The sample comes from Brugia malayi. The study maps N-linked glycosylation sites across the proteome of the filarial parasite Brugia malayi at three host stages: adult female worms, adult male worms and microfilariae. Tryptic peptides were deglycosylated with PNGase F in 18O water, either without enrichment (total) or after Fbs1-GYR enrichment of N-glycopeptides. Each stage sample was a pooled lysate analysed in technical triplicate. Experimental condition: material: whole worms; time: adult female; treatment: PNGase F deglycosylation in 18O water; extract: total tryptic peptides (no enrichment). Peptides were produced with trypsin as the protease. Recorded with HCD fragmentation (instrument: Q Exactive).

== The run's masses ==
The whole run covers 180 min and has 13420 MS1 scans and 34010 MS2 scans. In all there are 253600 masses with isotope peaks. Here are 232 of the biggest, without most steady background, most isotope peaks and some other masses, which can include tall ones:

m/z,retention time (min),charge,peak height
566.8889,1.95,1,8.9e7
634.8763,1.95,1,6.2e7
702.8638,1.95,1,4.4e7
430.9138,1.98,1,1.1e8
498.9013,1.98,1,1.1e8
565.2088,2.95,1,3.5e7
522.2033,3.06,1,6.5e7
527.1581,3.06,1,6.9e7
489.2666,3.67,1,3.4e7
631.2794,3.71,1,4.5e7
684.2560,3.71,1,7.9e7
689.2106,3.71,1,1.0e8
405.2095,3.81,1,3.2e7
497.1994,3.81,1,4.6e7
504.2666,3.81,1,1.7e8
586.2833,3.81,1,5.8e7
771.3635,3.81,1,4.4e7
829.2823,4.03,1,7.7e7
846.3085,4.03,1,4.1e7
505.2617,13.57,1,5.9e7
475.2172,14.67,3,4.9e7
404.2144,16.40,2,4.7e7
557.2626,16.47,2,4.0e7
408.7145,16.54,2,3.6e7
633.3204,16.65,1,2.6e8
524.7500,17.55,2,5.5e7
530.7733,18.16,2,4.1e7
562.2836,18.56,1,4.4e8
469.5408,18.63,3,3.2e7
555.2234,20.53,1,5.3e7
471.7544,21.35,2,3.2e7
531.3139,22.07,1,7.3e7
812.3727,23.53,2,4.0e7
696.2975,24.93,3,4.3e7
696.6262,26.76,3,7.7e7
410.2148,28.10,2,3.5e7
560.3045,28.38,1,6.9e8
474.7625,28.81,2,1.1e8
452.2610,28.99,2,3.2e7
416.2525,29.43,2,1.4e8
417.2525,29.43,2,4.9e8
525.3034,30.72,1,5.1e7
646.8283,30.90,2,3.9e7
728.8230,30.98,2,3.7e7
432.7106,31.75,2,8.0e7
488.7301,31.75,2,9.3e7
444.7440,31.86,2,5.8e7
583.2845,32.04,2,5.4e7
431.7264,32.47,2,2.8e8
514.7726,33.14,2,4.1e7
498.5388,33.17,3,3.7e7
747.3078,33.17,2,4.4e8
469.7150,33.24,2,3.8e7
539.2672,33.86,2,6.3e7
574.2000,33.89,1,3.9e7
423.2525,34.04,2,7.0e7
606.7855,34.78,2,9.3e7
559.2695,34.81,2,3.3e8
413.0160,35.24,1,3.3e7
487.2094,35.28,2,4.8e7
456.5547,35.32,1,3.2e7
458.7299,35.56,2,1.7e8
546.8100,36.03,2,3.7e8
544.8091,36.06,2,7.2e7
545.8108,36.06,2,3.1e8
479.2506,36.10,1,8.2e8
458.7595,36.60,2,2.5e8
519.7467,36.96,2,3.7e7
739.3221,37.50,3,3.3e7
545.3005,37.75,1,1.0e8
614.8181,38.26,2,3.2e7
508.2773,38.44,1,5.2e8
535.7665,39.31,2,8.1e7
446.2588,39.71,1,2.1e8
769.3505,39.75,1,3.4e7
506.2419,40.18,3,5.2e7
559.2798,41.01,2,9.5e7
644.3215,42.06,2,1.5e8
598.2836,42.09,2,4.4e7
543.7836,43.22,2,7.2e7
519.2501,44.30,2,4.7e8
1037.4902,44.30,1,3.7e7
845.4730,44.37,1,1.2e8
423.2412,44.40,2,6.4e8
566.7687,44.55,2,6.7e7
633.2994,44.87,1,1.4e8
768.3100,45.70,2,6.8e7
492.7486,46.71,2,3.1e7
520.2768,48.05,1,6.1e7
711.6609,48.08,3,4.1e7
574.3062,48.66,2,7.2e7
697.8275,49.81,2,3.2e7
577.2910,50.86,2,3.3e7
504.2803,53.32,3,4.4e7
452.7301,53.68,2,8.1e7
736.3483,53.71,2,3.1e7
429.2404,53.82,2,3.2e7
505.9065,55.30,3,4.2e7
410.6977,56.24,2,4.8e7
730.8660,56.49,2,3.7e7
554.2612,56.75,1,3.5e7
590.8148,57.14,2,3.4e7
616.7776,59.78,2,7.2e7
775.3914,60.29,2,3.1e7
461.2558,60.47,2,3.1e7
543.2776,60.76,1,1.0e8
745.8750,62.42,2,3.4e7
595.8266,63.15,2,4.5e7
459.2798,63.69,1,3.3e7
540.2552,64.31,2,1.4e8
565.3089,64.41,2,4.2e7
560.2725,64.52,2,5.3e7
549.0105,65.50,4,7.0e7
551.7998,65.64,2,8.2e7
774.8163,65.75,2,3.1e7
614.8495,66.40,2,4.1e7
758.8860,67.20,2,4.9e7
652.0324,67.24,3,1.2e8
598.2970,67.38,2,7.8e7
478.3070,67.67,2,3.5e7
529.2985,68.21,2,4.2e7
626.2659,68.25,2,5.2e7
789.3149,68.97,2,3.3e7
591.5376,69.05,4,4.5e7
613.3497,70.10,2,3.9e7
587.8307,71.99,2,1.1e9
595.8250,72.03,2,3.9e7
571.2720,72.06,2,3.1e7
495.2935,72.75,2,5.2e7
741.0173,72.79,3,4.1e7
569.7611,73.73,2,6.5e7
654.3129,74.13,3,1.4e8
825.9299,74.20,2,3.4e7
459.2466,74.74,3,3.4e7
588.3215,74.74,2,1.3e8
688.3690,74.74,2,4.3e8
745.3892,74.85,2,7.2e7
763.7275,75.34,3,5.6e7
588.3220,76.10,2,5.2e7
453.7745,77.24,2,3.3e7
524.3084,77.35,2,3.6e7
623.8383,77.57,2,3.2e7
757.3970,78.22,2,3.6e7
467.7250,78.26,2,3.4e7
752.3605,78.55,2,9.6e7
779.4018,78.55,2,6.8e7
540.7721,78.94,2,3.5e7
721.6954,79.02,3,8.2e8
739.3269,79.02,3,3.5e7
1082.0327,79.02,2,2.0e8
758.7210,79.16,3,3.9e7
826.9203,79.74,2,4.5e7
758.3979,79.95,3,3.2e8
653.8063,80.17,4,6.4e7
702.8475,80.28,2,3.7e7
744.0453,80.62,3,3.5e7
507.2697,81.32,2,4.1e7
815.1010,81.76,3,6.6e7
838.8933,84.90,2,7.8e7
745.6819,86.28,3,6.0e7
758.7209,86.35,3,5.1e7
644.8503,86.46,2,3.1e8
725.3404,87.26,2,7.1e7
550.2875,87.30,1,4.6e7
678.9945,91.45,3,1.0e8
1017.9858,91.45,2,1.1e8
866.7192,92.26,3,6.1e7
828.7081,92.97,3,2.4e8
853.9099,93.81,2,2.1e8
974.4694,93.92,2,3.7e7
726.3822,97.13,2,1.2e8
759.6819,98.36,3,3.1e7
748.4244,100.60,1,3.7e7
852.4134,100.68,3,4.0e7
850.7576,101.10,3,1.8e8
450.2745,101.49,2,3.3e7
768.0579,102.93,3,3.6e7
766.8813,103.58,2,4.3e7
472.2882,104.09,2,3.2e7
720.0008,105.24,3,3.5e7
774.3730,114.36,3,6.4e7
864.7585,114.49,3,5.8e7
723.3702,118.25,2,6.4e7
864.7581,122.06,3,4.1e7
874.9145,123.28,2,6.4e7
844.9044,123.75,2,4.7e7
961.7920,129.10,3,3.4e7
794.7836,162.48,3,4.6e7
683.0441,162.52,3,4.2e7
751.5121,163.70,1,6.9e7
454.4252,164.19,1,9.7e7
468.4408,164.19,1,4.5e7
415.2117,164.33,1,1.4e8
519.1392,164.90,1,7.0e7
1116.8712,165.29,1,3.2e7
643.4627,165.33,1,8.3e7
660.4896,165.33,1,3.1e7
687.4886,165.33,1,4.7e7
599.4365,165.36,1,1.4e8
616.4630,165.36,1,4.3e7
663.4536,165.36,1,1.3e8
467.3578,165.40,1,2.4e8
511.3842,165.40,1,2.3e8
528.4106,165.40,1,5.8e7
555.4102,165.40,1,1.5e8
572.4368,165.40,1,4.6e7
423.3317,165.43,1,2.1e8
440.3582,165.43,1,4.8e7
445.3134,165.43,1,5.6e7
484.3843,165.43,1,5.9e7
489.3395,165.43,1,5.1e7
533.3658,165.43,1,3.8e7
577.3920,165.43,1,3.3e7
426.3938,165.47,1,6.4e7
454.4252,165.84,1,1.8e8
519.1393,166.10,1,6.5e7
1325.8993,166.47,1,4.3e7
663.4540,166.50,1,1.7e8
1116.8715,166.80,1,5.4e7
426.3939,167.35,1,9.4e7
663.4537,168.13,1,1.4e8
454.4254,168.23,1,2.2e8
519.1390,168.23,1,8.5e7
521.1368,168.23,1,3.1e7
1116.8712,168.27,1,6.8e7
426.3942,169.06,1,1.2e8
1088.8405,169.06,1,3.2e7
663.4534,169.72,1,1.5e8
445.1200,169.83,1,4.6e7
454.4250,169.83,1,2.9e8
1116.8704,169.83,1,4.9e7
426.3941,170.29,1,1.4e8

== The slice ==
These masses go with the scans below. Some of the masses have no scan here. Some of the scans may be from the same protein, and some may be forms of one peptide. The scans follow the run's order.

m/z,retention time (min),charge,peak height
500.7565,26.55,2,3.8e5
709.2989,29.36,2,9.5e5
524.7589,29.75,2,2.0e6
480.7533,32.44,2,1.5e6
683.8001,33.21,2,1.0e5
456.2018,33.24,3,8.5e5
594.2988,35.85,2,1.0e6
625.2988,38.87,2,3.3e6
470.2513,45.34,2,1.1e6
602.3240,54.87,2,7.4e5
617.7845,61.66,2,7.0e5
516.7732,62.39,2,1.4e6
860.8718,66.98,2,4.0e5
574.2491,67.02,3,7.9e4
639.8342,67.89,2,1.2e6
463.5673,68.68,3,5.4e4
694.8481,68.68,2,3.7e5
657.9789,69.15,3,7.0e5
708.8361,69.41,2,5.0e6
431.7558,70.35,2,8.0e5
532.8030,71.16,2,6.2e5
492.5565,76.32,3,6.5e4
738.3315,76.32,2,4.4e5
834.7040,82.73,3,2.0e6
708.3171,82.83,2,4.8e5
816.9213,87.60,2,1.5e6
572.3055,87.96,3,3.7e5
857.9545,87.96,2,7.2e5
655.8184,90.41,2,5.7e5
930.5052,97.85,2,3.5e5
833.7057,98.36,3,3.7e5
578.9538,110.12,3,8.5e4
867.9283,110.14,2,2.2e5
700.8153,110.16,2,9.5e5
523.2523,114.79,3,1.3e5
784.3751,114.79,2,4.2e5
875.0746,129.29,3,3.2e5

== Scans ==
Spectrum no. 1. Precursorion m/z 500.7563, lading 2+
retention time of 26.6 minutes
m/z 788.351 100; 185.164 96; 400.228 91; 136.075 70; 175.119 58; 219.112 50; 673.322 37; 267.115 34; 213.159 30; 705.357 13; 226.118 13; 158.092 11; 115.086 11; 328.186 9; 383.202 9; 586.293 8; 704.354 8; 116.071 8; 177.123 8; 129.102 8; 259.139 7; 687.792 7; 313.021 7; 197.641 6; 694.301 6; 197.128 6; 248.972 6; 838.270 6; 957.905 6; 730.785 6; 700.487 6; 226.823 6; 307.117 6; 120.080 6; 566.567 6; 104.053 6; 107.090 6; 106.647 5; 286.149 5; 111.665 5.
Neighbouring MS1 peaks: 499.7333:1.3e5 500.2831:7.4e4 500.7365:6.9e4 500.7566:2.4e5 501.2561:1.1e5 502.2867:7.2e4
What each peak is: [(175.119, "y1"), (400.228, "y3"), (586.293, "y5"), (673.322, "y6"), (788.351, "y7"), (213.159, "b2"), (328.186, "b3"), (158.092, "y1-NH3"), (286.149, "y2-NH3"), (383.202, "y3-NH3"), (185.164, "a2"), (226.118, "int. PQ")]
Proposed sequence: VLDSADPQR (prob. 0.99)

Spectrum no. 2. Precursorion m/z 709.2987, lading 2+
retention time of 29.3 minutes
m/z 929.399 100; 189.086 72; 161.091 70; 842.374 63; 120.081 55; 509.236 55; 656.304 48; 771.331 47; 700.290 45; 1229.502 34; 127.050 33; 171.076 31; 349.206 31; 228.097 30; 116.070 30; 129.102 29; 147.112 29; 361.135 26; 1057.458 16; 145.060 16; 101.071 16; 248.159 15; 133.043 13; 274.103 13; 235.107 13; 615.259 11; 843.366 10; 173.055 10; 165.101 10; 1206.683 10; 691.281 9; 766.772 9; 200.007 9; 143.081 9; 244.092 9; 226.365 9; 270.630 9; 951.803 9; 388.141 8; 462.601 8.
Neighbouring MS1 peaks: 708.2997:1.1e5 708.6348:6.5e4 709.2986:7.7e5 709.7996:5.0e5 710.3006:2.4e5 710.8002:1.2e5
What each peak is: [(147.112, "y1"), (248.159, "y2"), (349.206, "y3"), (509.236, "y4"), (656.304, "y5"), (771.331, "y6"), (842.374, "y7"), (929.399, "y8"), (1057.458, "y9"), (1229.502, "y11"), (615.259, "y11^2+"), (189.086, "b2"), (361.135, "b4"), (129.102, "y1-H2O"), (171.076, "b2-H2O"), (228.097, "b3-H2O"), (161.091, "a2"), (700.290, "prec-H2O^2+"), (127.050, "int. SG-H2O"), (145.060, "int. SG"), (173.055, "int. GD"), (244.092, "int. DQ"), (274.103, "int. SAD"), (101.071, "Q immonium"), (120.081, "F immonium"), (133.043, "C(cam) immonium")]
Proposed sequence: TSGDQSADFC[Carbamidomethyl]TTK (prob. 0.99)

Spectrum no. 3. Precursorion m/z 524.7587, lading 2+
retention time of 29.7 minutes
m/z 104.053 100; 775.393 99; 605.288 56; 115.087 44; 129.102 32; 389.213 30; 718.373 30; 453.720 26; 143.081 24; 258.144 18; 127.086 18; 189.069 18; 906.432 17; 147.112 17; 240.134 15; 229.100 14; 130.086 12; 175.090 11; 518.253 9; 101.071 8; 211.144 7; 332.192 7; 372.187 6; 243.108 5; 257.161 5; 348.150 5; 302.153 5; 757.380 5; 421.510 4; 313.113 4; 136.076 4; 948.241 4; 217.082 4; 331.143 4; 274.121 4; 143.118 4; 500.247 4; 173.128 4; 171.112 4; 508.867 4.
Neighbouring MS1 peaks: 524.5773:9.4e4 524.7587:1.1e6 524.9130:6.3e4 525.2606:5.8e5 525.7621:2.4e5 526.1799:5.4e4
What each peak is: [(147.112, "y1"), (332.192, "y3"), (389.213, "y4"), (518.253, "y5"), (605.288, "y6"), (718.373, "y7"), (775.393, "y8"), (906.432, "y9"), (453.720, "y9^2+"), (143.081, "b2"), (274.121, "b3"), (331.143, "b4"), (129.102, "y1-H2O"), (130.086, "y1-NH3"), (257.161, "y2-H2O"), (258.144, "y2-NH3"), (372.187, "y4-NH3"), (500.247, "y5-H2O"), (757.380, "y8-H2O"), (115.087, "a2"), (143.118, "int. GL-CO"), (171.112, "int. GL"), (189.069, "int. MG"), (217.082, "int. SE"), (243.108, "int. GGQ"), (302.153, "int. MGL"), (101.071, "Q immonium"), (104.053, "M immonium")]
Proposed sequence: AAMGLSEGGQK (prob. 0.99)

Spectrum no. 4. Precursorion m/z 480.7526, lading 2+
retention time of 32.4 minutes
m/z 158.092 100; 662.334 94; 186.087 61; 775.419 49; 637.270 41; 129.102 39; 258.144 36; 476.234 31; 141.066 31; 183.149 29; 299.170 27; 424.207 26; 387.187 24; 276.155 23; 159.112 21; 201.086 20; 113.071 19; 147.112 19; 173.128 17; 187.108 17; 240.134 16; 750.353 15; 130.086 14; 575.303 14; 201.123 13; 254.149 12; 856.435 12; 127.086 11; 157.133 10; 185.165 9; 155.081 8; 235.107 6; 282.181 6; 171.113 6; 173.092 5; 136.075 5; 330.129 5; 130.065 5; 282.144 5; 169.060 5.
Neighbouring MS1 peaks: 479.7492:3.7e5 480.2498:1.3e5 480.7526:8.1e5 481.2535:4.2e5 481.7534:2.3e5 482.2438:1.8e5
What each peak is: [(147.112, "y1"), (276.155, "y2"), (476.234, "y4"), (575.303, "y5"), (662.334, "y6"), (775.419, "y7"), (186.087, "b2"), (299.170, "b3"), (129.102, "y1-H2O"), (130.086, "y1-NH3"), (258.144, "y2-H2O"), (387.187, "y3-H2O"), (169.060, "b2-NH3"), (282.144, "b3-NH3"), (158.092, "a2"), (159.112, "int. SV-CO"), (171.113, "int. VA"), (173.092, "int. AE-CO"), (173.128, "int. IS-CO"), (187.108, "int. SV"), (201.086, "int. AE"), (201.123, "int. IS"), (330.129, "int. AEE")]
Proposed sequence: NAISVAEEK (prob. 0.99)

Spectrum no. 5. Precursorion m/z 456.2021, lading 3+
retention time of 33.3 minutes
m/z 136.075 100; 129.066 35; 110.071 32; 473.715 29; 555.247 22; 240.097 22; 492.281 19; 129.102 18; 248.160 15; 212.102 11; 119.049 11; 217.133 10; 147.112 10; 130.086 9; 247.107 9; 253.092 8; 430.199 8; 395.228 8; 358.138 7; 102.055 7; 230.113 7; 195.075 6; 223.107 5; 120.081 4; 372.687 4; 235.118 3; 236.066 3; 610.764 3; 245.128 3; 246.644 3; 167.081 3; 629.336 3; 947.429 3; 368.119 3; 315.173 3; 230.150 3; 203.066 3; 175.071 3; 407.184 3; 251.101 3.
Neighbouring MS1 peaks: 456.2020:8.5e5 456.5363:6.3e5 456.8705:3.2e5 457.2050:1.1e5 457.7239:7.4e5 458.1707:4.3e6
What each peak is: [(147.112, "y1"), (248.160, "y2"), (395.228, "y3"), (492.281, "y4"), (246.644, "y4^2+"), (629.336, "y5"), (315.173, "y5^2+"), (372.687, "y6^2+"), (430.199, "y7^2+"), (473.715, "y8^2+"), (555.247, "y9^2+"), (129.102, "y1-H2O"), (130.086, "y1-NH3"), (230.150, "y2-H2O"), (610.764, "y10-NH3^2+"), (240.097, "b2-H2O"), (102.055, "a1"), (230.113, "a2"), (175.071, "int. SD-CO"), (203.066, "int. SD"), (217.133, "int. PF-CO"), (223.107, "int. YS-CO"), (235.118, "int. HP"), (245.128, "int. PF"), (251.101, "int. YS"), (253.092, "int. DH"), (368.119, "int. DDH"), (110.071, "H immonium"), (120.081, "F immonium"), (136.075, "Y immonium")]
Proposed sequence: EQYSDDHPFTK (prob. 0.99)

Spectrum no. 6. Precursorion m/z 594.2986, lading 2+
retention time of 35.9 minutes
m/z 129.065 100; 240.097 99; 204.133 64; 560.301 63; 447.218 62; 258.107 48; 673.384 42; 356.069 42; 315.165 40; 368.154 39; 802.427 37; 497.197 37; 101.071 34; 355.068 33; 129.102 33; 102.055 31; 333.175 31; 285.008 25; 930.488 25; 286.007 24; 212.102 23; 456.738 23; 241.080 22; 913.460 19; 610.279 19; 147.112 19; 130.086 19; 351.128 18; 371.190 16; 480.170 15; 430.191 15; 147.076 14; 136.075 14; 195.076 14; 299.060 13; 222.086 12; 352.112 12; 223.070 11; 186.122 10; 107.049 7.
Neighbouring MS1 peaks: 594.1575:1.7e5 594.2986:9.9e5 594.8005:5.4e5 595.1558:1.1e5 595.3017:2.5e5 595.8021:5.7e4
What each peak is: [(147.112, "y1"), (204.133, "y2"), (333.175, "y3"), (447.218, "y4"), (560.301, "y5"), (673.384, "y6"), (802.427, "y7"), (930.488, "y8"), (258.107, "b2"), (129.102, "y1-H2O"), (130.086, "y1-NH3"), (186.122, "y2-H2O"), (315.165, "y3-H2O"), (430.191, "y4-NH3"), (913.460, "y8-NH3"), (456.738, "y8-H2O^2+"), (240.097, "b2-H2O"), (241.080, "b2-NH3"), (368.154, "b3-H2O"), (497.197, "b4-H2O"), (610.279, "b5-H2O"), (102.055, "a1"), (371.190, "int. QEL"), (101.071, "Q immonium")]
Proposed sequence: EQQELLNEGK (prob. 0.99)

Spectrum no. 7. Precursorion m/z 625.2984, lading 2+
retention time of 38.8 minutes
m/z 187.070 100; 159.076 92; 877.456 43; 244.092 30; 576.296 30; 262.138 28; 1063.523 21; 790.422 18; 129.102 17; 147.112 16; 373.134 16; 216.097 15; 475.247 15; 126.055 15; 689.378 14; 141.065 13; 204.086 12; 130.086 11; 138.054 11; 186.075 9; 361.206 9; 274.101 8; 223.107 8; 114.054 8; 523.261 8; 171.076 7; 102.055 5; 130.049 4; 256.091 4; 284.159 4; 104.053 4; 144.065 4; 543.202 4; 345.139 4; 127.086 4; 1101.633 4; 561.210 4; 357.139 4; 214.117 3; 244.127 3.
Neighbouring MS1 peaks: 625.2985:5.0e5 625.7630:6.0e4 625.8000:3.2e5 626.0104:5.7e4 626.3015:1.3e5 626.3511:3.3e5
What each peak is: [(147.112, "y1"), (262.138, "y2"), (361.206, "y3"), (475.247, "y4"), (576.296, "y5"), (689.378, "y6"), (790.422, "y7"), (877.456, "y8"), (1063.523, "y10"), (187.070, "b2"), (244.092, "b3"), (373.134, "b4"), (561.210, "b6"), (129.102, "y1-H2O"), (130.086, "y1-NH3"), (244.127, "y2-H2O"), (523.261, "y10-H2O^2+"), (543.202, "b6-H2O"), (159.076, "a2"), (216.097, "a3"), (345.139, "a4"), (214.117, "int. NV"), (256.091, "int. GES-H2O"), (274.101, "int. GES"), (102.055, "E immonium")]
Proposed sequence: DAGESTITNVDK (prob. 0.99)

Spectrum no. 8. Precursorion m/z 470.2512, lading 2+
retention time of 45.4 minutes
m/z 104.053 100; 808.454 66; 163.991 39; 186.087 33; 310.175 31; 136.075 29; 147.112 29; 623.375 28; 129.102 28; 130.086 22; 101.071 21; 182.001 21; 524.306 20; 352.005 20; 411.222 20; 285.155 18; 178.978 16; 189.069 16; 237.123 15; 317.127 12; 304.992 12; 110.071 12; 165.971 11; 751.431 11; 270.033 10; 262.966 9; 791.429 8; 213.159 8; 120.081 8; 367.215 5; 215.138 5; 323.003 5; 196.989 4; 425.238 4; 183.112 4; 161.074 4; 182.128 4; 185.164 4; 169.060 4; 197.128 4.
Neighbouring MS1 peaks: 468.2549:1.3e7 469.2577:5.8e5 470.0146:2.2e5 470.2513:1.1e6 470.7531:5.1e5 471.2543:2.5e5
What each peak is: [(147.112, "y1"), (310.175, "y2"), (411.222, "y3"), (524.306, "y4"), (623.375, "y5"), (751.431, "y6"), (808.454, "y7"), (189.069, "b2"), (317.127, "b3"), (129.102, "y1-H2O"), (130.086, "y1-NH3"), (367.215, "y6-H2O^2+"), (791.429, "y7-NH3"), (161.074, "a2"), (185.164, "int. VL-CO"), (186.087, "int. GQ"), (197.128, "int. LT-H2O"), (213.159, "int. VL"), (215.138, "int. LT"), (285.155, "int. GQV"), (101.071, "Q immonium"), (104.053, "M immonium"), (136.075, "Y immonium")]
Proposed sequence: MGQVLTYK (prob. 0.99)

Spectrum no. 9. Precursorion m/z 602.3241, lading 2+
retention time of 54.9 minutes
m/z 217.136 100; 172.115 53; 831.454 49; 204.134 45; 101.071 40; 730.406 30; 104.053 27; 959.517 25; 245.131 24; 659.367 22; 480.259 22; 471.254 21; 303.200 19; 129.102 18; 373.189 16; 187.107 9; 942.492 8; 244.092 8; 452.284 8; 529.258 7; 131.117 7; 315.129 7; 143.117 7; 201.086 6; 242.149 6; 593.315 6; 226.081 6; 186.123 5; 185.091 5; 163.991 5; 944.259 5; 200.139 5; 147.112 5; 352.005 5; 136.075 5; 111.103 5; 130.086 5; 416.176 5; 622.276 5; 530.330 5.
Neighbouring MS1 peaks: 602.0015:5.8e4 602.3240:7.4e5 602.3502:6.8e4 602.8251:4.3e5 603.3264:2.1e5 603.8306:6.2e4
What each peak is: [(147.112, "y1"), (204.134, "y2"), (303.200, "y3"), (530.330, "y5"), (659.367, "y6"), (730.406, "y7"), (831.454, "y8"), (959.517, "y9"), (480.259, "y9^2+"), (245.131, "b2"), (373.189, "b3"), (129.102, "y1-H2O"), (130.086, "y1-NH3"), (186.123, "y2-H2O"), (187.107, "y2-NH3"), (942.492, "y9-NH3"), (471.254, "y9-H2O^2+"), (217.136, "a2"), (593.315, "prec-H2O^2+"), (201.086, "int. AE"), (226.081, "int. EN-H2O"), (242.149, "int. LQ"), (244.092, "int. EN"), (315.129, "int. AEN"), (416.176, "int. TAEN"), (101.071, "Q immonium"), (104.053, "M immonium")]
Proposed sequence: MLQTAENLVGK (prob. 0.99)

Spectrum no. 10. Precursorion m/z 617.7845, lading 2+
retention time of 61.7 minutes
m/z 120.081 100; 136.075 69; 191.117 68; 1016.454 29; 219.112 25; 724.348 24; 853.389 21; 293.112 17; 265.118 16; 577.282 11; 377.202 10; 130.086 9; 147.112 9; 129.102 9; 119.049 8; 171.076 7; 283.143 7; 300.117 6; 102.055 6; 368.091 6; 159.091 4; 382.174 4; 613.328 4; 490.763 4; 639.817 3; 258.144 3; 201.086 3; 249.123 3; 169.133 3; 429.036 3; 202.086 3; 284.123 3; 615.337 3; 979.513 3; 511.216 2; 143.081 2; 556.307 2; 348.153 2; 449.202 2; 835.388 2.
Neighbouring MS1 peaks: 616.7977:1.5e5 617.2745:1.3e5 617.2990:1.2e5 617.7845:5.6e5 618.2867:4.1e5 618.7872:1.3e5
What each peak is: [(147.112, "y1"), (377.202, "y3"), (577.282, "y5"), (724.348, "y6"), (853.389, "y7"), (1016.454, "y8"), (219.112, "b2"), (382.174, "b3"), (511.216, "b4"), (129.102, "y1-H2O"), (130.086, "y1-NH3"), (258.144, "y2-H2O"), (191.117, "a2"), (201.086, "int. AE"), (265.118, "int. YE-CO"), (293.112, "int. YE"), (348.153, "int. EFA"), (449.202, "int. FAET"), (102.055, "E immonium"), (120.081, "F immonium"), (136.075, "Y immonium")]
Proposed sequence: AFYEFAETEK (prob. 0.99)

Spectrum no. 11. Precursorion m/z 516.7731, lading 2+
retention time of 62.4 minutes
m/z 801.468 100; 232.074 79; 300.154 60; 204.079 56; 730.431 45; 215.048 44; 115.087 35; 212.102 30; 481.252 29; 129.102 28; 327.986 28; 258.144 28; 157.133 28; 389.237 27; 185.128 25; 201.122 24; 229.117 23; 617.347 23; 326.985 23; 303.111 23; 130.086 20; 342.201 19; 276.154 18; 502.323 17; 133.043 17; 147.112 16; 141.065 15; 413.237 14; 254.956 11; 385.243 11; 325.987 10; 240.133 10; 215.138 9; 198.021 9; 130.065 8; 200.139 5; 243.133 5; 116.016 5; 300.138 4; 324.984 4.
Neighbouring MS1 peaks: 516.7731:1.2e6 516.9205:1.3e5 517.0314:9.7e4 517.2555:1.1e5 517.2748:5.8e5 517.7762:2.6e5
What each peak is: [(147.112, "y1"), (276.154, "y2"), (389.237, "y3"), (502.323, "y4"), (617.347, "y5"), (730.431, "y6"), (801.468, "y7"), (481.252, "y8^2+"), (232.074, "b2"), (303.111, "b3"), (129.102, "y1-H2O"), (130.086, "y1-NH3"), (258.144, "y2-H2O"), (204.079, "a2"), (157.133, "int. AI-CO"), (185.128, "int. AI"), (201.122, "int. ID-CO"), (215.138, "int. LE-CO"), (229.117, "int. ID"), (243.133, "int. LE"), (300.154, "int. AID"), (342.201, "int. IDI"), (413.237, "int. AIDI"), (133.043, "C(cam) immonium")]
Proposed sequence: AC[Carbamidomethyl]AIDILEK (prob. 0.99)

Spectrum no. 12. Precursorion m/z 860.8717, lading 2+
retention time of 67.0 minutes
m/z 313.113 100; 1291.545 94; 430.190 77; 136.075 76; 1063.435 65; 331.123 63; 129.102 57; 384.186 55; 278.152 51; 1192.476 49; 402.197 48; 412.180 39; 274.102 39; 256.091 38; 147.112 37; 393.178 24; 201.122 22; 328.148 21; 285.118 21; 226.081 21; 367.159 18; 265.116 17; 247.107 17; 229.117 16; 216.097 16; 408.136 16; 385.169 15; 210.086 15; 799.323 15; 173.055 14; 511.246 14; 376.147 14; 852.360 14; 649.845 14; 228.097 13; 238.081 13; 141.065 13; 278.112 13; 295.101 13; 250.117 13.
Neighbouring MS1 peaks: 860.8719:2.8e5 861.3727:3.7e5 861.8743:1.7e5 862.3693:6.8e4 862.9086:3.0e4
What each peak is: [(147.112, "y1"), (278.152, "y2"), (393.178, "y3"), (799.323, "y6"), (1063.435, "y8"), (1192.476, "y9"), (1291.545, "y10"), (173.055, "b2"), (274.102, "b3"), (331.123, "b4"), (430.190, "b5"), (129.102, "y1-H2O"), (376.147, "y3-NH3"), (256.091, "b3-H2O"), (313.113, "b4-H2O"), (412.180, "b5-H2O"), (511.246, "b6-H2O"), (402.197, "a5"), (852.360, "prec-NH3^2+"), (201.122, "int. VE-CO"), (216.097, "int. TN"), (229.117, "int. VE"), (247.107, "int. YT-H2O"), (250.117, "int. NY-CO"), (265.116, "int. YT"), (278.112, "int. NY"), (408.136, "int. YED"), (136.075, "Y immonium")]
Proposed sequence: DGTGVVEYTNYEDMK (prob. 0.99)

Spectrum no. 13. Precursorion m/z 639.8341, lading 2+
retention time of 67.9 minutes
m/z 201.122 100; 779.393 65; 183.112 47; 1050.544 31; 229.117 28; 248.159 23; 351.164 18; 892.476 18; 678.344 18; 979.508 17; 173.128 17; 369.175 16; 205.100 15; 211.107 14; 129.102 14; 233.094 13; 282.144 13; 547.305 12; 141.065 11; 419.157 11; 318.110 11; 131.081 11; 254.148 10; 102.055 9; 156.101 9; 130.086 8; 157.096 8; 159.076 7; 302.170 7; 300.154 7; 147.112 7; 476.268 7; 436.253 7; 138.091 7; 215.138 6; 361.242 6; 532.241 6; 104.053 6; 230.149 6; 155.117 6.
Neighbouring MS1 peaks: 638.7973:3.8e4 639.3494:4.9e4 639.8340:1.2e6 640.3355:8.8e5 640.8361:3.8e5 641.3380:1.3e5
What each peak is: [(147.112, "y1"), (248.159, "y2"), (361.242, "y3"), (476.268, "y4"), (547.305, "y5"), (678.344, "y6"), (779.393, "y7"), (892.476, "y8"), (979.508, "y9"), (1050.544, "y10"), (229.117, "b2"), (300.154, "b3"), (129.102, "y1-H2O"), (130.086, "y1-NH3"), (230.149, "y2-H2O"), (211.107, "b2-H2O"), (282.144, "b3-H2O"), (369.175, "b4-H2O"), (102.055, "a1"), (201.122, "a2"), (131.081, "int. AS-CO"), (141.065, "int. AS-H2O"), (159.076, "int. AS"), (205.100, "int. TM-CO"), (215.138, "int. IT"), (233.094, "int. TM"), (302.170, "int. SIT"), (318.110, "int. MAD"), (419.157, "int. TMAD"), (104.053, "M immonium")]
Proposed sequence: EVASITMADITK (prob. 0.99)

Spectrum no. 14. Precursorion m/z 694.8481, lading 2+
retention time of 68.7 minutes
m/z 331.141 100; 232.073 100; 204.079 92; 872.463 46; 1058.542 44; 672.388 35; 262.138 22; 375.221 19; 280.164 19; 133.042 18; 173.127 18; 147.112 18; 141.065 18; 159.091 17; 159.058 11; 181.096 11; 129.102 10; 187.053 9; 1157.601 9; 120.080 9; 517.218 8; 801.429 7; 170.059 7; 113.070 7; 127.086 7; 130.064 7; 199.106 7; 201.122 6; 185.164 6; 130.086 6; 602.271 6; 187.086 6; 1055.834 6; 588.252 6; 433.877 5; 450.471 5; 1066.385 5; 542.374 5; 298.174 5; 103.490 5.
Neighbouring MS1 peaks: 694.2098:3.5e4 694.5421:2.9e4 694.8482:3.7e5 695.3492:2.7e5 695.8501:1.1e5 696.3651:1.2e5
What each peak is: [(147.112, "y1"), (262.138, "y2"), (375.221, "y3"), (672.388, "y6"), (801.429, "y7"), (872.463, "y8"), (1058.542, "y9"), (1157.601, "y10"), (232.073, "b2"), (331.141, "b3"), (517.218, "b4"), (588.252, "b5"), (129.102, "y1-H2O"), (130.086, "y1-NH3"), (133.042, "a1"), (204.079, "a2"), (173.127, "int. TV-CO"), (181.096, "int. PT-H2O"), (199.106, "int. PT"), (201.122, "int. TV"), (280.164, "int. PTV-H2O"), (298.174, "int. PTV"), (159.091, "W immonium")]
Proposed sequence: C[Carbamidomethyl]AVWAEPTVIDK (prob. 0.99)

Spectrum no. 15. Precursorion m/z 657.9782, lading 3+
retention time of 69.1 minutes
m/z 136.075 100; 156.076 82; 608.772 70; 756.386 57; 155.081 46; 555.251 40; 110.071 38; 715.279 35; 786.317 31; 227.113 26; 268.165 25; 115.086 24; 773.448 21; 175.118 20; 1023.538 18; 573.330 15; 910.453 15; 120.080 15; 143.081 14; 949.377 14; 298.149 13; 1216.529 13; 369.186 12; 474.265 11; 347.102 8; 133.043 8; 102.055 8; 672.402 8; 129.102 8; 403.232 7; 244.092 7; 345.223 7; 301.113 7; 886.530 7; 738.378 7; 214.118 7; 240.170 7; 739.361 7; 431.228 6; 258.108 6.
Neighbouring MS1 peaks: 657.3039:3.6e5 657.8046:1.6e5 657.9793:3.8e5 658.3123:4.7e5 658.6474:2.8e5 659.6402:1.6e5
What each peak is: [(156.076, "y1"), (227.113, "y2"), (298.149, "y3"), (369.186, "y4"), (555.251, "y6"), (715.279, "y7"), (786.317, "y8"), (949.377, "y9"), (1216.529, "y12"), (608.772, "y12^2+"), (756.386, "b7"), (910.453, "b9"), (1023.538, "b10"), (738.378, "b7-H2O"), (739.361, "b7-NH3"), (115.086, "int. AA-CO"), (143.081, "int. AA"), (155.081, "int. PG"), (214.118, "int. AAA"), (244.092, "int. DQ"), (258.108, "int. GEA"), (268.165, "int. PGL"), (301.113, "int. GDQ"), (347.102, "int. C[Carbamidomethyl]GE"), (431.228, "int. PGLY"), (102.055, "E immonium"), (110.071, "H immonium"), (133.043, "C(cam) immonium"), (136.075, "Y immonium")]
Proposed sequence: DKGDQLVPGLYAC[Carbamidomethyl]GEAAAH (prob. 0.99)

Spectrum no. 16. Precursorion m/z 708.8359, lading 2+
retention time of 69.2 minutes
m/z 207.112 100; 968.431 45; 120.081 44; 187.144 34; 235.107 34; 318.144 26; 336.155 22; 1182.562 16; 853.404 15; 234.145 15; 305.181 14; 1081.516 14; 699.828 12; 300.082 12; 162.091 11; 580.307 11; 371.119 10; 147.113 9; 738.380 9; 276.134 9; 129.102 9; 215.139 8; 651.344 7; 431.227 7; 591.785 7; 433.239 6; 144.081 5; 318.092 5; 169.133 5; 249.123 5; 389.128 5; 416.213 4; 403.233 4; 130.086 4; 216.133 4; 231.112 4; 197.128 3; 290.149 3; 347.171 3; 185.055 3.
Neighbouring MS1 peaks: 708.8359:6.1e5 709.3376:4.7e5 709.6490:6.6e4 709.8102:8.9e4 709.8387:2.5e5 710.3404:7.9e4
What each peak is: [(147.113, "y1"), (234.145, "y2"), (305.181, "y3"), (433.239, "y4"), (580.307, "y5"), (651.344, "y6"), (738.380, "y7"), (853.404, "y8"), (968.431, "y9"), (1081.516, "y10"), (1182.562, "y11"), (591.785, "y11^2+"), (235.107, "b2"), (336.155, "b3"), (129.102, "y1-H2O"), (130.086, "y1-NH3"), (216.133, "y2-H2O"), (416.213, "y4-NH3"), (318.144, "b3-H2O"), (431.227, "b4-H2O"), (207.112, "a2"), (699.828, "prec-H2O^2+"), (187.144, "int. TI-CO"), (197.128, "int. TI-H2O"), (215.139, "int. TI"), (231.112, "int. FT-H2O"), (249.123, "int. FT"), (276.134, "int. FQ"), (300.082, "int. DDS-H2O"), (318.092, "int. DDS"), (347.171, "int. AFQ"), (389.128, "int. DDSA"), (120.081, "F immonium")]
Proposed sequence: SFTIDDSAFQASK (prob. 0.99)

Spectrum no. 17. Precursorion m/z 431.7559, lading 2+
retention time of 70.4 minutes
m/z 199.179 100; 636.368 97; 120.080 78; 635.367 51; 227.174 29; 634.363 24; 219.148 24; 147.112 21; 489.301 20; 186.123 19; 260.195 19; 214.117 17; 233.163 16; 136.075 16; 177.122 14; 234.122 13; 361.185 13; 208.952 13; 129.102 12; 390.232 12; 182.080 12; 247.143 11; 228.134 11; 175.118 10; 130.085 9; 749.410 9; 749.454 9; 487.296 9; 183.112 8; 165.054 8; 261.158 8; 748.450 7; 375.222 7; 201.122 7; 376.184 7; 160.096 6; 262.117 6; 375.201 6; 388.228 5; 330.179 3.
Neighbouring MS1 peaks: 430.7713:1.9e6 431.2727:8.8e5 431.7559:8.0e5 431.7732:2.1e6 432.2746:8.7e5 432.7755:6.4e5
What each peak is: [(147.112, "y1"), (260.195, "y2"), (375.222, "y3"), (635.367, "y5"), (749.410, "y6"), (228.134, "b2"), (375.201, "b3"), (129.102, "y1-H2O"), (130.085, "y1-NH3"), (376.184, "int. FID"), (120.080, "F immonium")]
Proposed sequence: INFIDIK (prob. 0.98)

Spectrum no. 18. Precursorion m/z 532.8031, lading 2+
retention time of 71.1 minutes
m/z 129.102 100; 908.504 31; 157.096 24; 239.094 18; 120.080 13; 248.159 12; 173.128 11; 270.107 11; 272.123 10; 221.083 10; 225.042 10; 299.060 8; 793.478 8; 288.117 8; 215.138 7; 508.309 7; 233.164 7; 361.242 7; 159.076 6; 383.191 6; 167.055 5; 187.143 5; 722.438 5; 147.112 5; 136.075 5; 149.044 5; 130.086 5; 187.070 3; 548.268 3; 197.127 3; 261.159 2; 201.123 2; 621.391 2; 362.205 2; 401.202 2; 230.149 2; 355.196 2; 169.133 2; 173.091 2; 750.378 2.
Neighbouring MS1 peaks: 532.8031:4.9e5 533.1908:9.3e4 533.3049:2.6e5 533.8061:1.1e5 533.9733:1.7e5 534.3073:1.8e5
What each peak is: [(147.112, "y1"), (248.159, "y2"), (361.242, "y3"), (508.309, "y4"), (621.391, "y5"), (722.438, "y6"), (793.478, "y7"), (908.504, "y8"), (157.096, "b2"), (272.123, "b3"), (130.086, "y1-NH3"), (230.149, "y2-H2O"), (129.102, "a2"), (159.076, "int. DA-CO"), (173.091, "int. AT"), (187.070, "int. DA"), (187.143, "int. TL-CO"), (197.127, "int. TL-H2O"), (215.138, "int. TL"), (233.164, "int. LF-CO"), (261.159, "int. LF"), (270.107, "int. DAT-H2O"), (288.117, "int. DAT"), (362.205, "int. TLF"), (401.202, "int. DATL"), (120.080, "F immonium")]
Proposed sequence: GVDATLFITK (prob. 0.99)

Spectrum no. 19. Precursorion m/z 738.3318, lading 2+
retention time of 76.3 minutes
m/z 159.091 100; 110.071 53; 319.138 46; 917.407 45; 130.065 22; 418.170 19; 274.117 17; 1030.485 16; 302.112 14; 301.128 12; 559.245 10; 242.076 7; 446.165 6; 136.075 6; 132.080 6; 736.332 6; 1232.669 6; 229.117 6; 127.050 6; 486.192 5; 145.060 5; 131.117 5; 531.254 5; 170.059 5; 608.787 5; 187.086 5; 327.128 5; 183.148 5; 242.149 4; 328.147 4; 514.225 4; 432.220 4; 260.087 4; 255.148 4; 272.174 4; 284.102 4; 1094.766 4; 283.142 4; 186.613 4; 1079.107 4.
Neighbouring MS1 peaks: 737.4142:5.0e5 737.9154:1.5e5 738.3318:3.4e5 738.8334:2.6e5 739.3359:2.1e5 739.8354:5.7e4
What each peak is: [(319.138, "y2"), (432.220, "y3"), (917.407, "y8"), (1030.485, "y9"), (608.787, "y10^2+"), (145.060, "b2"), (260.087, "b3"), (446.165, "b4"), (559.245, "b5"), (301.128, "y2-H2O"), (127.050, "b2-H2O"), (242.076, "b3-H2O"), (418.170, "a4"), (531.254, "a5"), (274.117, "int. DW-CO"), (302.112, "int. DW"), (110.071, "H immonium"), (136.075, "Y immonium"), (159.091, "W immonium")]
Proposed sequence: GSDWLGDQNAIHY (prob. 0.99)

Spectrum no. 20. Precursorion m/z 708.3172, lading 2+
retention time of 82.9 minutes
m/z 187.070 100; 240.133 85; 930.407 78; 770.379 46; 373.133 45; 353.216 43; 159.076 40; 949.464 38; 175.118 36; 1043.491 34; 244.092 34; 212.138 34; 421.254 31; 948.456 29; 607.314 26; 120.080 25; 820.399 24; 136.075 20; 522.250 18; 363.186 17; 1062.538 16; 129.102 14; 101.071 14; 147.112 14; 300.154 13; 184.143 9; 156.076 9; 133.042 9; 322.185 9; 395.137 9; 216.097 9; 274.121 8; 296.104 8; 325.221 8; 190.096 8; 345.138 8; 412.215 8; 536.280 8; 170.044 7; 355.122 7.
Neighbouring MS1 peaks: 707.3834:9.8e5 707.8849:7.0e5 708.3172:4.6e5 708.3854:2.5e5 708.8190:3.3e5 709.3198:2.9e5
What each peak is: [(175.118, "y1"), (322.185, "y2"), (421.254, "y3"), (536.280, "y4"), (607.314, "y5"), (770.379, "y6"), (930.407, "y7"), (1043.491, "y8"), (522.250, "y8^2+"), (187.070, "b2"), (244.092, "b3"), (373.133, "b4"), (355.122, "b4-H2O"), (159.076, "a2"), (216.097, "a3"), (345.138, "a4"), (274.121, "int. IC[Carbamidomethyl]"), (300.154, "int. GEI"), (395.137, "int. C[Carbamidomethyl]YA"), (120.080, "F immonium"), (133.042, "C(cam) immonium"), (136.075, "Y immonium")]
Proposed sequence: DAGEIC[Carbamidomethyl]YADVFR (prob. 0.99)

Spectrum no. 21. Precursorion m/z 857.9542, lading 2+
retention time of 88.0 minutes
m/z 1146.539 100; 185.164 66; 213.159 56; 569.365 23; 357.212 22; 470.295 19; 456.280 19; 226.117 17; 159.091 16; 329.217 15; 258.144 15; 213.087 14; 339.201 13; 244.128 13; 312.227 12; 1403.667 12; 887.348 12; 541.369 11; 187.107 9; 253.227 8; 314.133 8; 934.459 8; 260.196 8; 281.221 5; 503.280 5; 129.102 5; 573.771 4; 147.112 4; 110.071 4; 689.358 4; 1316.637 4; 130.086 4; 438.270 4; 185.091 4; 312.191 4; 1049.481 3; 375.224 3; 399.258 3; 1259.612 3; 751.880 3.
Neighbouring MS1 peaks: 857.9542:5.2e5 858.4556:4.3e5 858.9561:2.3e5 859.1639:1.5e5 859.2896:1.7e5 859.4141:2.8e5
What each peak is: [(147.112, "y1"), (260.196, "y2"), (375.224, "y3"), (503.280, "y4"), (689.358, "y5"), (934.459, "y8"), (1049.481, "y9"), (1146.539, "y10"), (573.771, "y10^2+"), (1259.612, "y11"), (1316.637, "y12"), (1403.667, "y13"), (751.880, "y14^2+"), (213.159, "b2"), (312.227, "b3"), (399.258, "b4"), (456.280, "b5"), (569.365, "b6"), (129.102, "y1-H2O"), (130.086, "y1-NH3"), (357.212, "y3-H2O"), (438.270, "b5-H2O"), (185.164, "a2"), (541.369, "a6"), (185.091, "int. PD-CO"), (187.107, "int. VS"), (213.087, "int. PD"), (226.117, "int. VSG-H2O"), (244.128, "int. VSG"), (258.144, "int. SGL"), (314.133, "int. PDT"), (159.091, "W immonium")]
Proposed sequence: VIVSGLPDTGSWQDLK (prob. 0.99)

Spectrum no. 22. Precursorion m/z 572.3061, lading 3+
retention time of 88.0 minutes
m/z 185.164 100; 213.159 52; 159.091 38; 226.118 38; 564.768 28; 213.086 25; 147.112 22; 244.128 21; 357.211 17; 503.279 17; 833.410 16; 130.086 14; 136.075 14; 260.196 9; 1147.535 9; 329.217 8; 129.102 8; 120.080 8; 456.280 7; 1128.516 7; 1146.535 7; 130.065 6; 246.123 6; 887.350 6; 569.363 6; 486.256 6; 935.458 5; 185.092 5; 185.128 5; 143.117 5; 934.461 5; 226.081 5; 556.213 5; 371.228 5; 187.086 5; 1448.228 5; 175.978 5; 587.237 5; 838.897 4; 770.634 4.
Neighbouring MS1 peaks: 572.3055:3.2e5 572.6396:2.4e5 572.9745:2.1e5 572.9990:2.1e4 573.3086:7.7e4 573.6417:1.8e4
Same neutral mass as scan 21, in a different charge state and at about the same time. Recurring here: scan 21's b2, b5, b6, y1, y2, y4, y8 and y10.
What each peak is: [(147.112, "y1"), (260.196, "y2"), (503.279, "y4"), (833.410, "y7"), (934.461, "y8"), (1146.535, "y10"), (213.159, "b2"), (456.280, "b5"), (569.363, "b6"), (129.102, "y1-H2O"), (130.086, "y1-NH3"), (357.211, "y3-H2O"), (486.256, "y4-NH3"), (1128.516, "y10-H2O"), (564.768, "y10-H2O^2+"), (185.164, "a2"), (185.092, "int. PD-CO"), (213.086, "int. PD"), (226.118, "int. VSG-H2O"), (244.128, "int. VSG"), (159.091, "W immonium"), (935.458, "y8 isotope"), (1147.535, "y10 isotope")]
Proposed sequence: VIVSGLPDTGSWQDLK (prob. 0.99)

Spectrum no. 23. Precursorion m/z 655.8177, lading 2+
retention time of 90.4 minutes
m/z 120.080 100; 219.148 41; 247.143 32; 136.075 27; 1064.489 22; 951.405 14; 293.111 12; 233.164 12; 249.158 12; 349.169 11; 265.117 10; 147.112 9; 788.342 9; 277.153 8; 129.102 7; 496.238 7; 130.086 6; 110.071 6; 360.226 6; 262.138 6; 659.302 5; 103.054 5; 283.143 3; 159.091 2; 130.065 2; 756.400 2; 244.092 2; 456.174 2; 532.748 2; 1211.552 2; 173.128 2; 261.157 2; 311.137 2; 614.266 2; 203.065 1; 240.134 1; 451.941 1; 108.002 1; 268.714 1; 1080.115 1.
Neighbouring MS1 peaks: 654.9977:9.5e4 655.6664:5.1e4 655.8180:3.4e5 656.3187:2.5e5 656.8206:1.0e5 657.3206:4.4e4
What each peak is: [(147.112, "y1"), (262.138, "y2"), (349.169, "y3"), (496.238, "y4"), (659.302, "y5"), (788.342, "y6"), (951.405, "y7"), (1064.489, "y8"), (532.748, "y8^2+"), (1211.552, "y9"), (247.143, "b2"), (360.226, "b3"), (129.102, "y1-H2O"), (130.086, "y1-NH3"), (219.148, "a2"), (203.065, "int. SD"), (233.164, "int. FL-CO"), (249.158, "int. LY-CO"), (261.157, "int. FL"), (265.117, "int. YE-CO"), (277.153, "int. LY"), (283.143, "int. YF-CO"), (293.111, "int. YE"), (311.137, "int. YF"), (456.174, "int. YEY"), (120.080, "F immonium"), (136.075, "Y immonium")]
Proposed sequence: VFLYEYFSDK (prob. 0.99)

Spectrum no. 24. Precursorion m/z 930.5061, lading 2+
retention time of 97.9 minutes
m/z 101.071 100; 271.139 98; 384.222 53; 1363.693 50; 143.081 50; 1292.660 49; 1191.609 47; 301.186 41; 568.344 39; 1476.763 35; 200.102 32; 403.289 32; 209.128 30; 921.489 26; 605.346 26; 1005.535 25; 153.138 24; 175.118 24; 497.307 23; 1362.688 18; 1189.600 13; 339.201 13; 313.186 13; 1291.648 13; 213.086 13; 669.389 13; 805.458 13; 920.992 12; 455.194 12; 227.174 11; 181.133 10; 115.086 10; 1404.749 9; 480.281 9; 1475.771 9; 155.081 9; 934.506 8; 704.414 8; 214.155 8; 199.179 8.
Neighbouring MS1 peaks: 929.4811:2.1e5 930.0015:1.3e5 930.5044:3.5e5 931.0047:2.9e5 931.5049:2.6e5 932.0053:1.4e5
What each peak is: [(175.118, "y1"), (1189.600, "y11"), (143.081, "b2"), (271.139, "b3"), (384.222, "b4"), (497.307, "b5"), (568.344, "b6"), (669.389, "b7"), (480.281, "b5-NH3"), (115.086, "a2"), (313.186, "int. AQI"), (101.071, "Q immonium")]
Proposed sequence: AAQILATGEAETVSDLLR isolated at M+2 (prob. 0.65)

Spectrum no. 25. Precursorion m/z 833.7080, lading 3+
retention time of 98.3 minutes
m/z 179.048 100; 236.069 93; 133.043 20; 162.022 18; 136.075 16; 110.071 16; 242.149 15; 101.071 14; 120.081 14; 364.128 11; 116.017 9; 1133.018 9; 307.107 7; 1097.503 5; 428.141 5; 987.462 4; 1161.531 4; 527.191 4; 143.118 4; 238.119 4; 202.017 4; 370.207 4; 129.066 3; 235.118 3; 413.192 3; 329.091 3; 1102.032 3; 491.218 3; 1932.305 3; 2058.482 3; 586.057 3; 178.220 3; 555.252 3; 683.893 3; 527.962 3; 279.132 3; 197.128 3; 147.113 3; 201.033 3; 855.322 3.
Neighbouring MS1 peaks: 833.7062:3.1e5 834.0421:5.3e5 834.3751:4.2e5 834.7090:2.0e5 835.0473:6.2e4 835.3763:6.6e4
What each peak is: [(179.048, "y1"), (236.069, "y2"), (307.107, "y3"), (364.128, "y4"), (527.191, "y5"), (129.066, "b2"), (242.149, "b3"), (370.207, "b4"), (101.071, "a2"), (235.118, "int. HP"), (413.192, "int. QFH"), (110.071, "H immonium"), (120.081, "F immonium"), (133.043, "C(cam) immonium"), (136.075, "Y immonium")]
Proposed sequence: AGLQNSDMEFVQFHPTGIYGAGC[Carbamidomethyl] (prob. 0.90)

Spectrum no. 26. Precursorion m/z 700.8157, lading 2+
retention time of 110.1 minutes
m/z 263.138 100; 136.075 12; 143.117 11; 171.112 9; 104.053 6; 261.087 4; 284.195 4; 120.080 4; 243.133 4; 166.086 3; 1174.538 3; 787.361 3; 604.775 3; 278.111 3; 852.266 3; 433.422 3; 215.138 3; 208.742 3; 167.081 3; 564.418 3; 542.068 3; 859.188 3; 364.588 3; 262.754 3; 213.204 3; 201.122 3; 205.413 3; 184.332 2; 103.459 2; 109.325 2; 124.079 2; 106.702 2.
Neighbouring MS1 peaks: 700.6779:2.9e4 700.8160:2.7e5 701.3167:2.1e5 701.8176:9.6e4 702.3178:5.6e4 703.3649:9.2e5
What each peak is: [(166.086, "y1"), (263.138, "y2"), (171.112, "b2"), (284.195, "b3"), (787.361, "b7"), (143.117, "a2"), (215.138, "int. IE-CO"), (243.133, "int. IE"), (261.087, "int. EM"), (278.111, "int. NY"), (104.053, "M immonium"), (120.080, "F immonium"), (136.075, "Y immonium")]
Proposed sequence: AVIEMENYGMPF (prob. 0.70)

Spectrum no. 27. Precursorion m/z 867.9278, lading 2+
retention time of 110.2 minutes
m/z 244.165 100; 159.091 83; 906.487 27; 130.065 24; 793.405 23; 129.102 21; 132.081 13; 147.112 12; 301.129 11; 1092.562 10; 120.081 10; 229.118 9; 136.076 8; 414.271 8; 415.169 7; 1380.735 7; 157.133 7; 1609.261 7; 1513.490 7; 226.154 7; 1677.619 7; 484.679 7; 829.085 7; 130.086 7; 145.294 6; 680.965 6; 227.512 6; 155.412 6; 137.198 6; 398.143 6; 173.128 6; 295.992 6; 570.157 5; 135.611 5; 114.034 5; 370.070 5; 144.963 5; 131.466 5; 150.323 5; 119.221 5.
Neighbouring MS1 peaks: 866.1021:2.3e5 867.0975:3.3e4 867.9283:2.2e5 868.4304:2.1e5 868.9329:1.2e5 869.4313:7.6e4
What each peak is: [(147.112, "y1"), (244.165, "y2"), (414.271, "y4"), (793.405, "y7"), (906.487, "y8"), (1092.562, "y9"), (229.118, "b2"), (129.102, "y1-H2O"), (130.086, "y1-NH3"), (226.154, "y2-H2O"), (301.129, "int. WN"), (415.169, "int. WNN"), (136.076, "Y immonium"), (159.091, "W immonium")]
Proposed sequence: IDWNNWLYDTGIPK (prob. 0.99)

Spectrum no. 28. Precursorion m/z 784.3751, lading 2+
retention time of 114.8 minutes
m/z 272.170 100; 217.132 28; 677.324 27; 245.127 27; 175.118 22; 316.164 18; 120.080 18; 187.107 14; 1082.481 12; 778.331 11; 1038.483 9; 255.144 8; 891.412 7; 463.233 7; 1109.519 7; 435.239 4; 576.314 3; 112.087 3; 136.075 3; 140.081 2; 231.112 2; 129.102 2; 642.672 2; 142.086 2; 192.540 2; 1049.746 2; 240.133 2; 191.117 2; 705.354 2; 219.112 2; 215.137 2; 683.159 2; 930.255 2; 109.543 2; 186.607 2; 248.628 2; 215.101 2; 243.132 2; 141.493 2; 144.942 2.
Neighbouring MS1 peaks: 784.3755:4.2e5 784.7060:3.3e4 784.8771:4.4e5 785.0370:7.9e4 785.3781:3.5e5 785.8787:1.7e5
What each peak is: [(175.118, "y1"), (272.170, "y2"), (778.331, "y6"), (891.412, "y7"), (1038.483, "y8"), (1109.519, "y9"), (215.101, "b2"), (677.324, "b6"), (255.144, "y2-NH3"), (187.107, "a2"), (191.117, "int. FA-CO"), (215.137, "int. IE-CO"), (217.132, "int. PF-CO"), (219.112, "int. FA"), (243.132, "int. IE"), (245.127, "int. PF"), (316.164, "int. PFA"), (463.233, "int. PFAF"), (576.314, "int. PFAFI"), (705.354, "int. PFAFIE"), (112.087, "R-NH3 immonium"), (120.080, "F immonium")]
Proposed sequence: DVPFAFIEFDDPR (prob. 0.99)

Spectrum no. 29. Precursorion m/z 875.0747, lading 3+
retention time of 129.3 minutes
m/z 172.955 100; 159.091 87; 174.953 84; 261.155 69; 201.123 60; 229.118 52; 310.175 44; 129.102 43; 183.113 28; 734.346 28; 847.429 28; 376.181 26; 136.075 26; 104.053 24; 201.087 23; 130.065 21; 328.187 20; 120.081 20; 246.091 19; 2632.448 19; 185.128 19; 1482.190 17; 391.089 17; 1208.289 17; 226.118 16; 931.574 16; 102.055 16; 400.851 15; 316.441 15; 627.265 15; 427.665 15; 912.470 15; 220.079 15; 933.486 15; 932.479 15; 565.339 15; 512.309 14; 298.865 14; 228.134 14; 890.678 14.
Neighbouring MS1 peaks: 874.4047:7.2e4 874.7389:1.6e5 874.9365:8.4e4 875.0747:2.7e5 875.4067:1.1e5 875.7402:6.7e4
What each peak is: [(261.155, "y2"), (376.181, "y3"), (734.346, "y6"), (847.429, "y7"), (229.118, "b2"), (328.187, "b3"), (512.309, "b5"), (129.102, "y1-H2O"), (310.175, "b3-H2O"), (565.339, "b6-H2O"), (102.055, "a1"), (201.123, "a2"), (185.128, "int. AL"), (201.087, "int. AE"), (228.134, "int. NI"), (246.091, "int. NM"), (104.053, "M immonium"), (159.091, "W immonium")]
Proposed sequence: EVVALAEEWANMTDSEIMNIDNK isolated at M+1 (prob. 0.90)

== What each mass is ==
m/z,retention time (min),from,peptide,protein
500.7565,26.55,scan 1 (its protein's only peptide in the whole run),VLDSADPQR,Bma-gtbp-1 (rests on one peptide)
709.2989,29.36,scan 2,TSGDQSADFC[Carbamidomethyl]TTK,Bm8928 (A0A0I9N412)
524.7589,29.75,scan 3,AAMGLSEGGQK,"Succinate dehydrogenase [ubiquinone] flavoprotein subunit, mitochondrial (A0A0H5S8R3)"
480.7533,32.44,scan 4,NAISVAEEK,bma-ucr-2.3
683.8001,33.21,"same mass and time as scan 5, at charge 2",EQYSDDHPFTK,bma-ltah-1.2
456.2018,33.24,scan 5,EQYSDDHPFTK,bma-ltah-1.2
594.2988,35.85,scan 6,EQQELLNEGK,Bm8928 (A0A0I9N412)
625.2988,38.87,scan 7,DAGESTITNVDK,"Succinate dehydrogenase [ubiquinone] flavoprotein subunit, mitochondrial (A0A0H5S8R3)"
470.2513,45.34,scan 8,MGQVLTYK,"Succinate dehydrogenase [ubiquinone] flavoprotein subunit, mitochondrial (A0A0H5S8R3)"
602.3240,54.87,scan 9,MLQTAENLVGK,bma-ltah-1.2
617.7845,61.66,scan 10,AFYEFAETEK,bma-ltah-1.2
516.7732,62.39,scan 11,AC[Carbamidomethyl]AIDILEK,"Succinate dehydrogenase [ubiquinone] flavoprotein subunit, mitochondrial (A0A0H5S8R3)"
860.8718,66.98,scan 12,DGTGVVEYTNYEDMK,bma-rsp-3.1
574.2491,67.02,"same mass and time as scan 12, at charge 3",DGTGVVEYTNYEDMK,bma-rsp-3.1
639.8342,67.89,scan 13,EVASITMADITK,bma-ucr-2.3
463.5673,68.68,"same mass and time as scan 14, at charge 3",C[Carbamidomethyl]AVWAEPTVIDK,bma-ltah-1.2
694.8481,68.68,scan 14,C[Carbamidomethyl]AVWAEPTVIDK,bma-ltah-1.2
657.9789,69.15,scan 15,DKGDQLVPGLYAC[Carbamidomethyl]GEAAAH,"Succinate dehydrogenase [ubiquinone] flavoprotein subunit, mitochondrial (A0A0H5S8R3)"
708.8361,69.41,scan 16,SFTIDDSAFQASK,bma-ucr-2.3
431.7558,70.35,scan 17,INFIDIK,bma-rsp-3.1
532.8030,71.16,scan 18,GVDATLFITK,Bm8928 (A0A0I9N412)
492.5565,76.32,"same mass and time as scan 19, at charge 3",GSDWLGDQNAIHY,"Succinate dehydrogenase [ubiquinone] flavoprotein subunit, mitochondrial (A0A0H5S8R3)"
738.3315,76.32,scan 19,GSDWLGDQNAIHY,"Succinate dehydrogenase [ubiquinone] flavoprotein subunit, mitochondrial (A0A0H5S8R3)"
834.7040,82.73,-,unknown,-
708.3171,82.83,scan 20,DAGEIC[Carbamidomethyl]YADVFR,bma-rsp-3.1
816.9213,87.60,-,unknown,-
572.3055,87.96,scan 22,VIVSGLPDTGSWQDLK,bma-rsp-3.1
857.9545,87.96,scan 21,VIVSGLPDTGSWQDLK,bma-rsp-3.1
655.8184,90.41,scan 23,VFLYEYFSDK,bma-ltah-1.2
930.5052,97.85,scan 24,AAQILATGEAETVSDLLR isolated at M+2 (uncertain),"bma-ucr-2.3, if the peptide is right"
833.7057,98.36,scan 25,AGLQNSDMEFVQFHPTGIYGAGC[Carbamidomethyl],"Succinate dehydrogenase [ubiquinone] flavoprotein subunit, mitochondrial (A0A0H5S8R3)"
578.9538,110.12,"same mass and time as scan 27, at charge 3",IDWNNWLYDTGIPK,bma-ltah-1.2
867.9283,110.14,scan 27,IDWNNWLYDTGIPK,bma-ltah-1.2
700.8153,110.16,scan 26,AVIEMENYGMPF (uncertain),"Succinate dehydrogenase [ubiquinone] flavoprotein subunit, mitochondrial (A0A0H5S8R3), if the peptide is right"
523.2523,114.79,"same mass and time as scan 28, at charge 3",DVPFAFIEFDDPR,bma-rsp-3.1
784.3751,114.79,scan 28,DVPFAFIEFDDPR,bma-rsp-3.1
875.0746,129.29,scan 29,EVVALAEEWANMTDSEIMNIDNK isolated at M+1,bma-ltah-1.2

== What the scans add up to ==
- Scans 2, 6 and 18: 3 peptides of Bm8928 (Bm8928, A0A0I9N412). These scans cover residues 82-104 and 160-169 of its 232 residues.
- Scans 3, 7, 8, 11, 15, 19 and 25: 7 peptides of Succinate dehydrogenase [ubiquinone] flavoprotein subunit, mitochondrial (Bm1936, A0A0H5S8R3). These scans cover residues 77-87, 130-142, 284-306, 419-426, 428-446, 468-476 and 490-501 of its 667 residues. Scan 26 may belong here too.
- Scans 4, 13 and 16: 3 peptides of Bm5980 (bma-ucr-2.3, A0A0H5RZB9). These scans cover residues 22-30, 351-363 and 403-414 of its 440 residues. Scan 24 may belong here too.
- Scans 5, 9, 10, 14, 23, 27 and 29: 7 peptides of Bm13802 (bma-ltah-1.2, A0A0H5S576). These scans cover residues 210-242, 348-358, 419-428, 435-448 and 460-482 of its 615 residues.
- Scans 12, 17, 20, 21, 22 and 28: 5 peptides of Bm7293, isoform a (bma-rsp-3.1, A0A0J9Y154). These scans cover residues 46-52, 56-68, 126-141 and 146-172 of its 277 residues.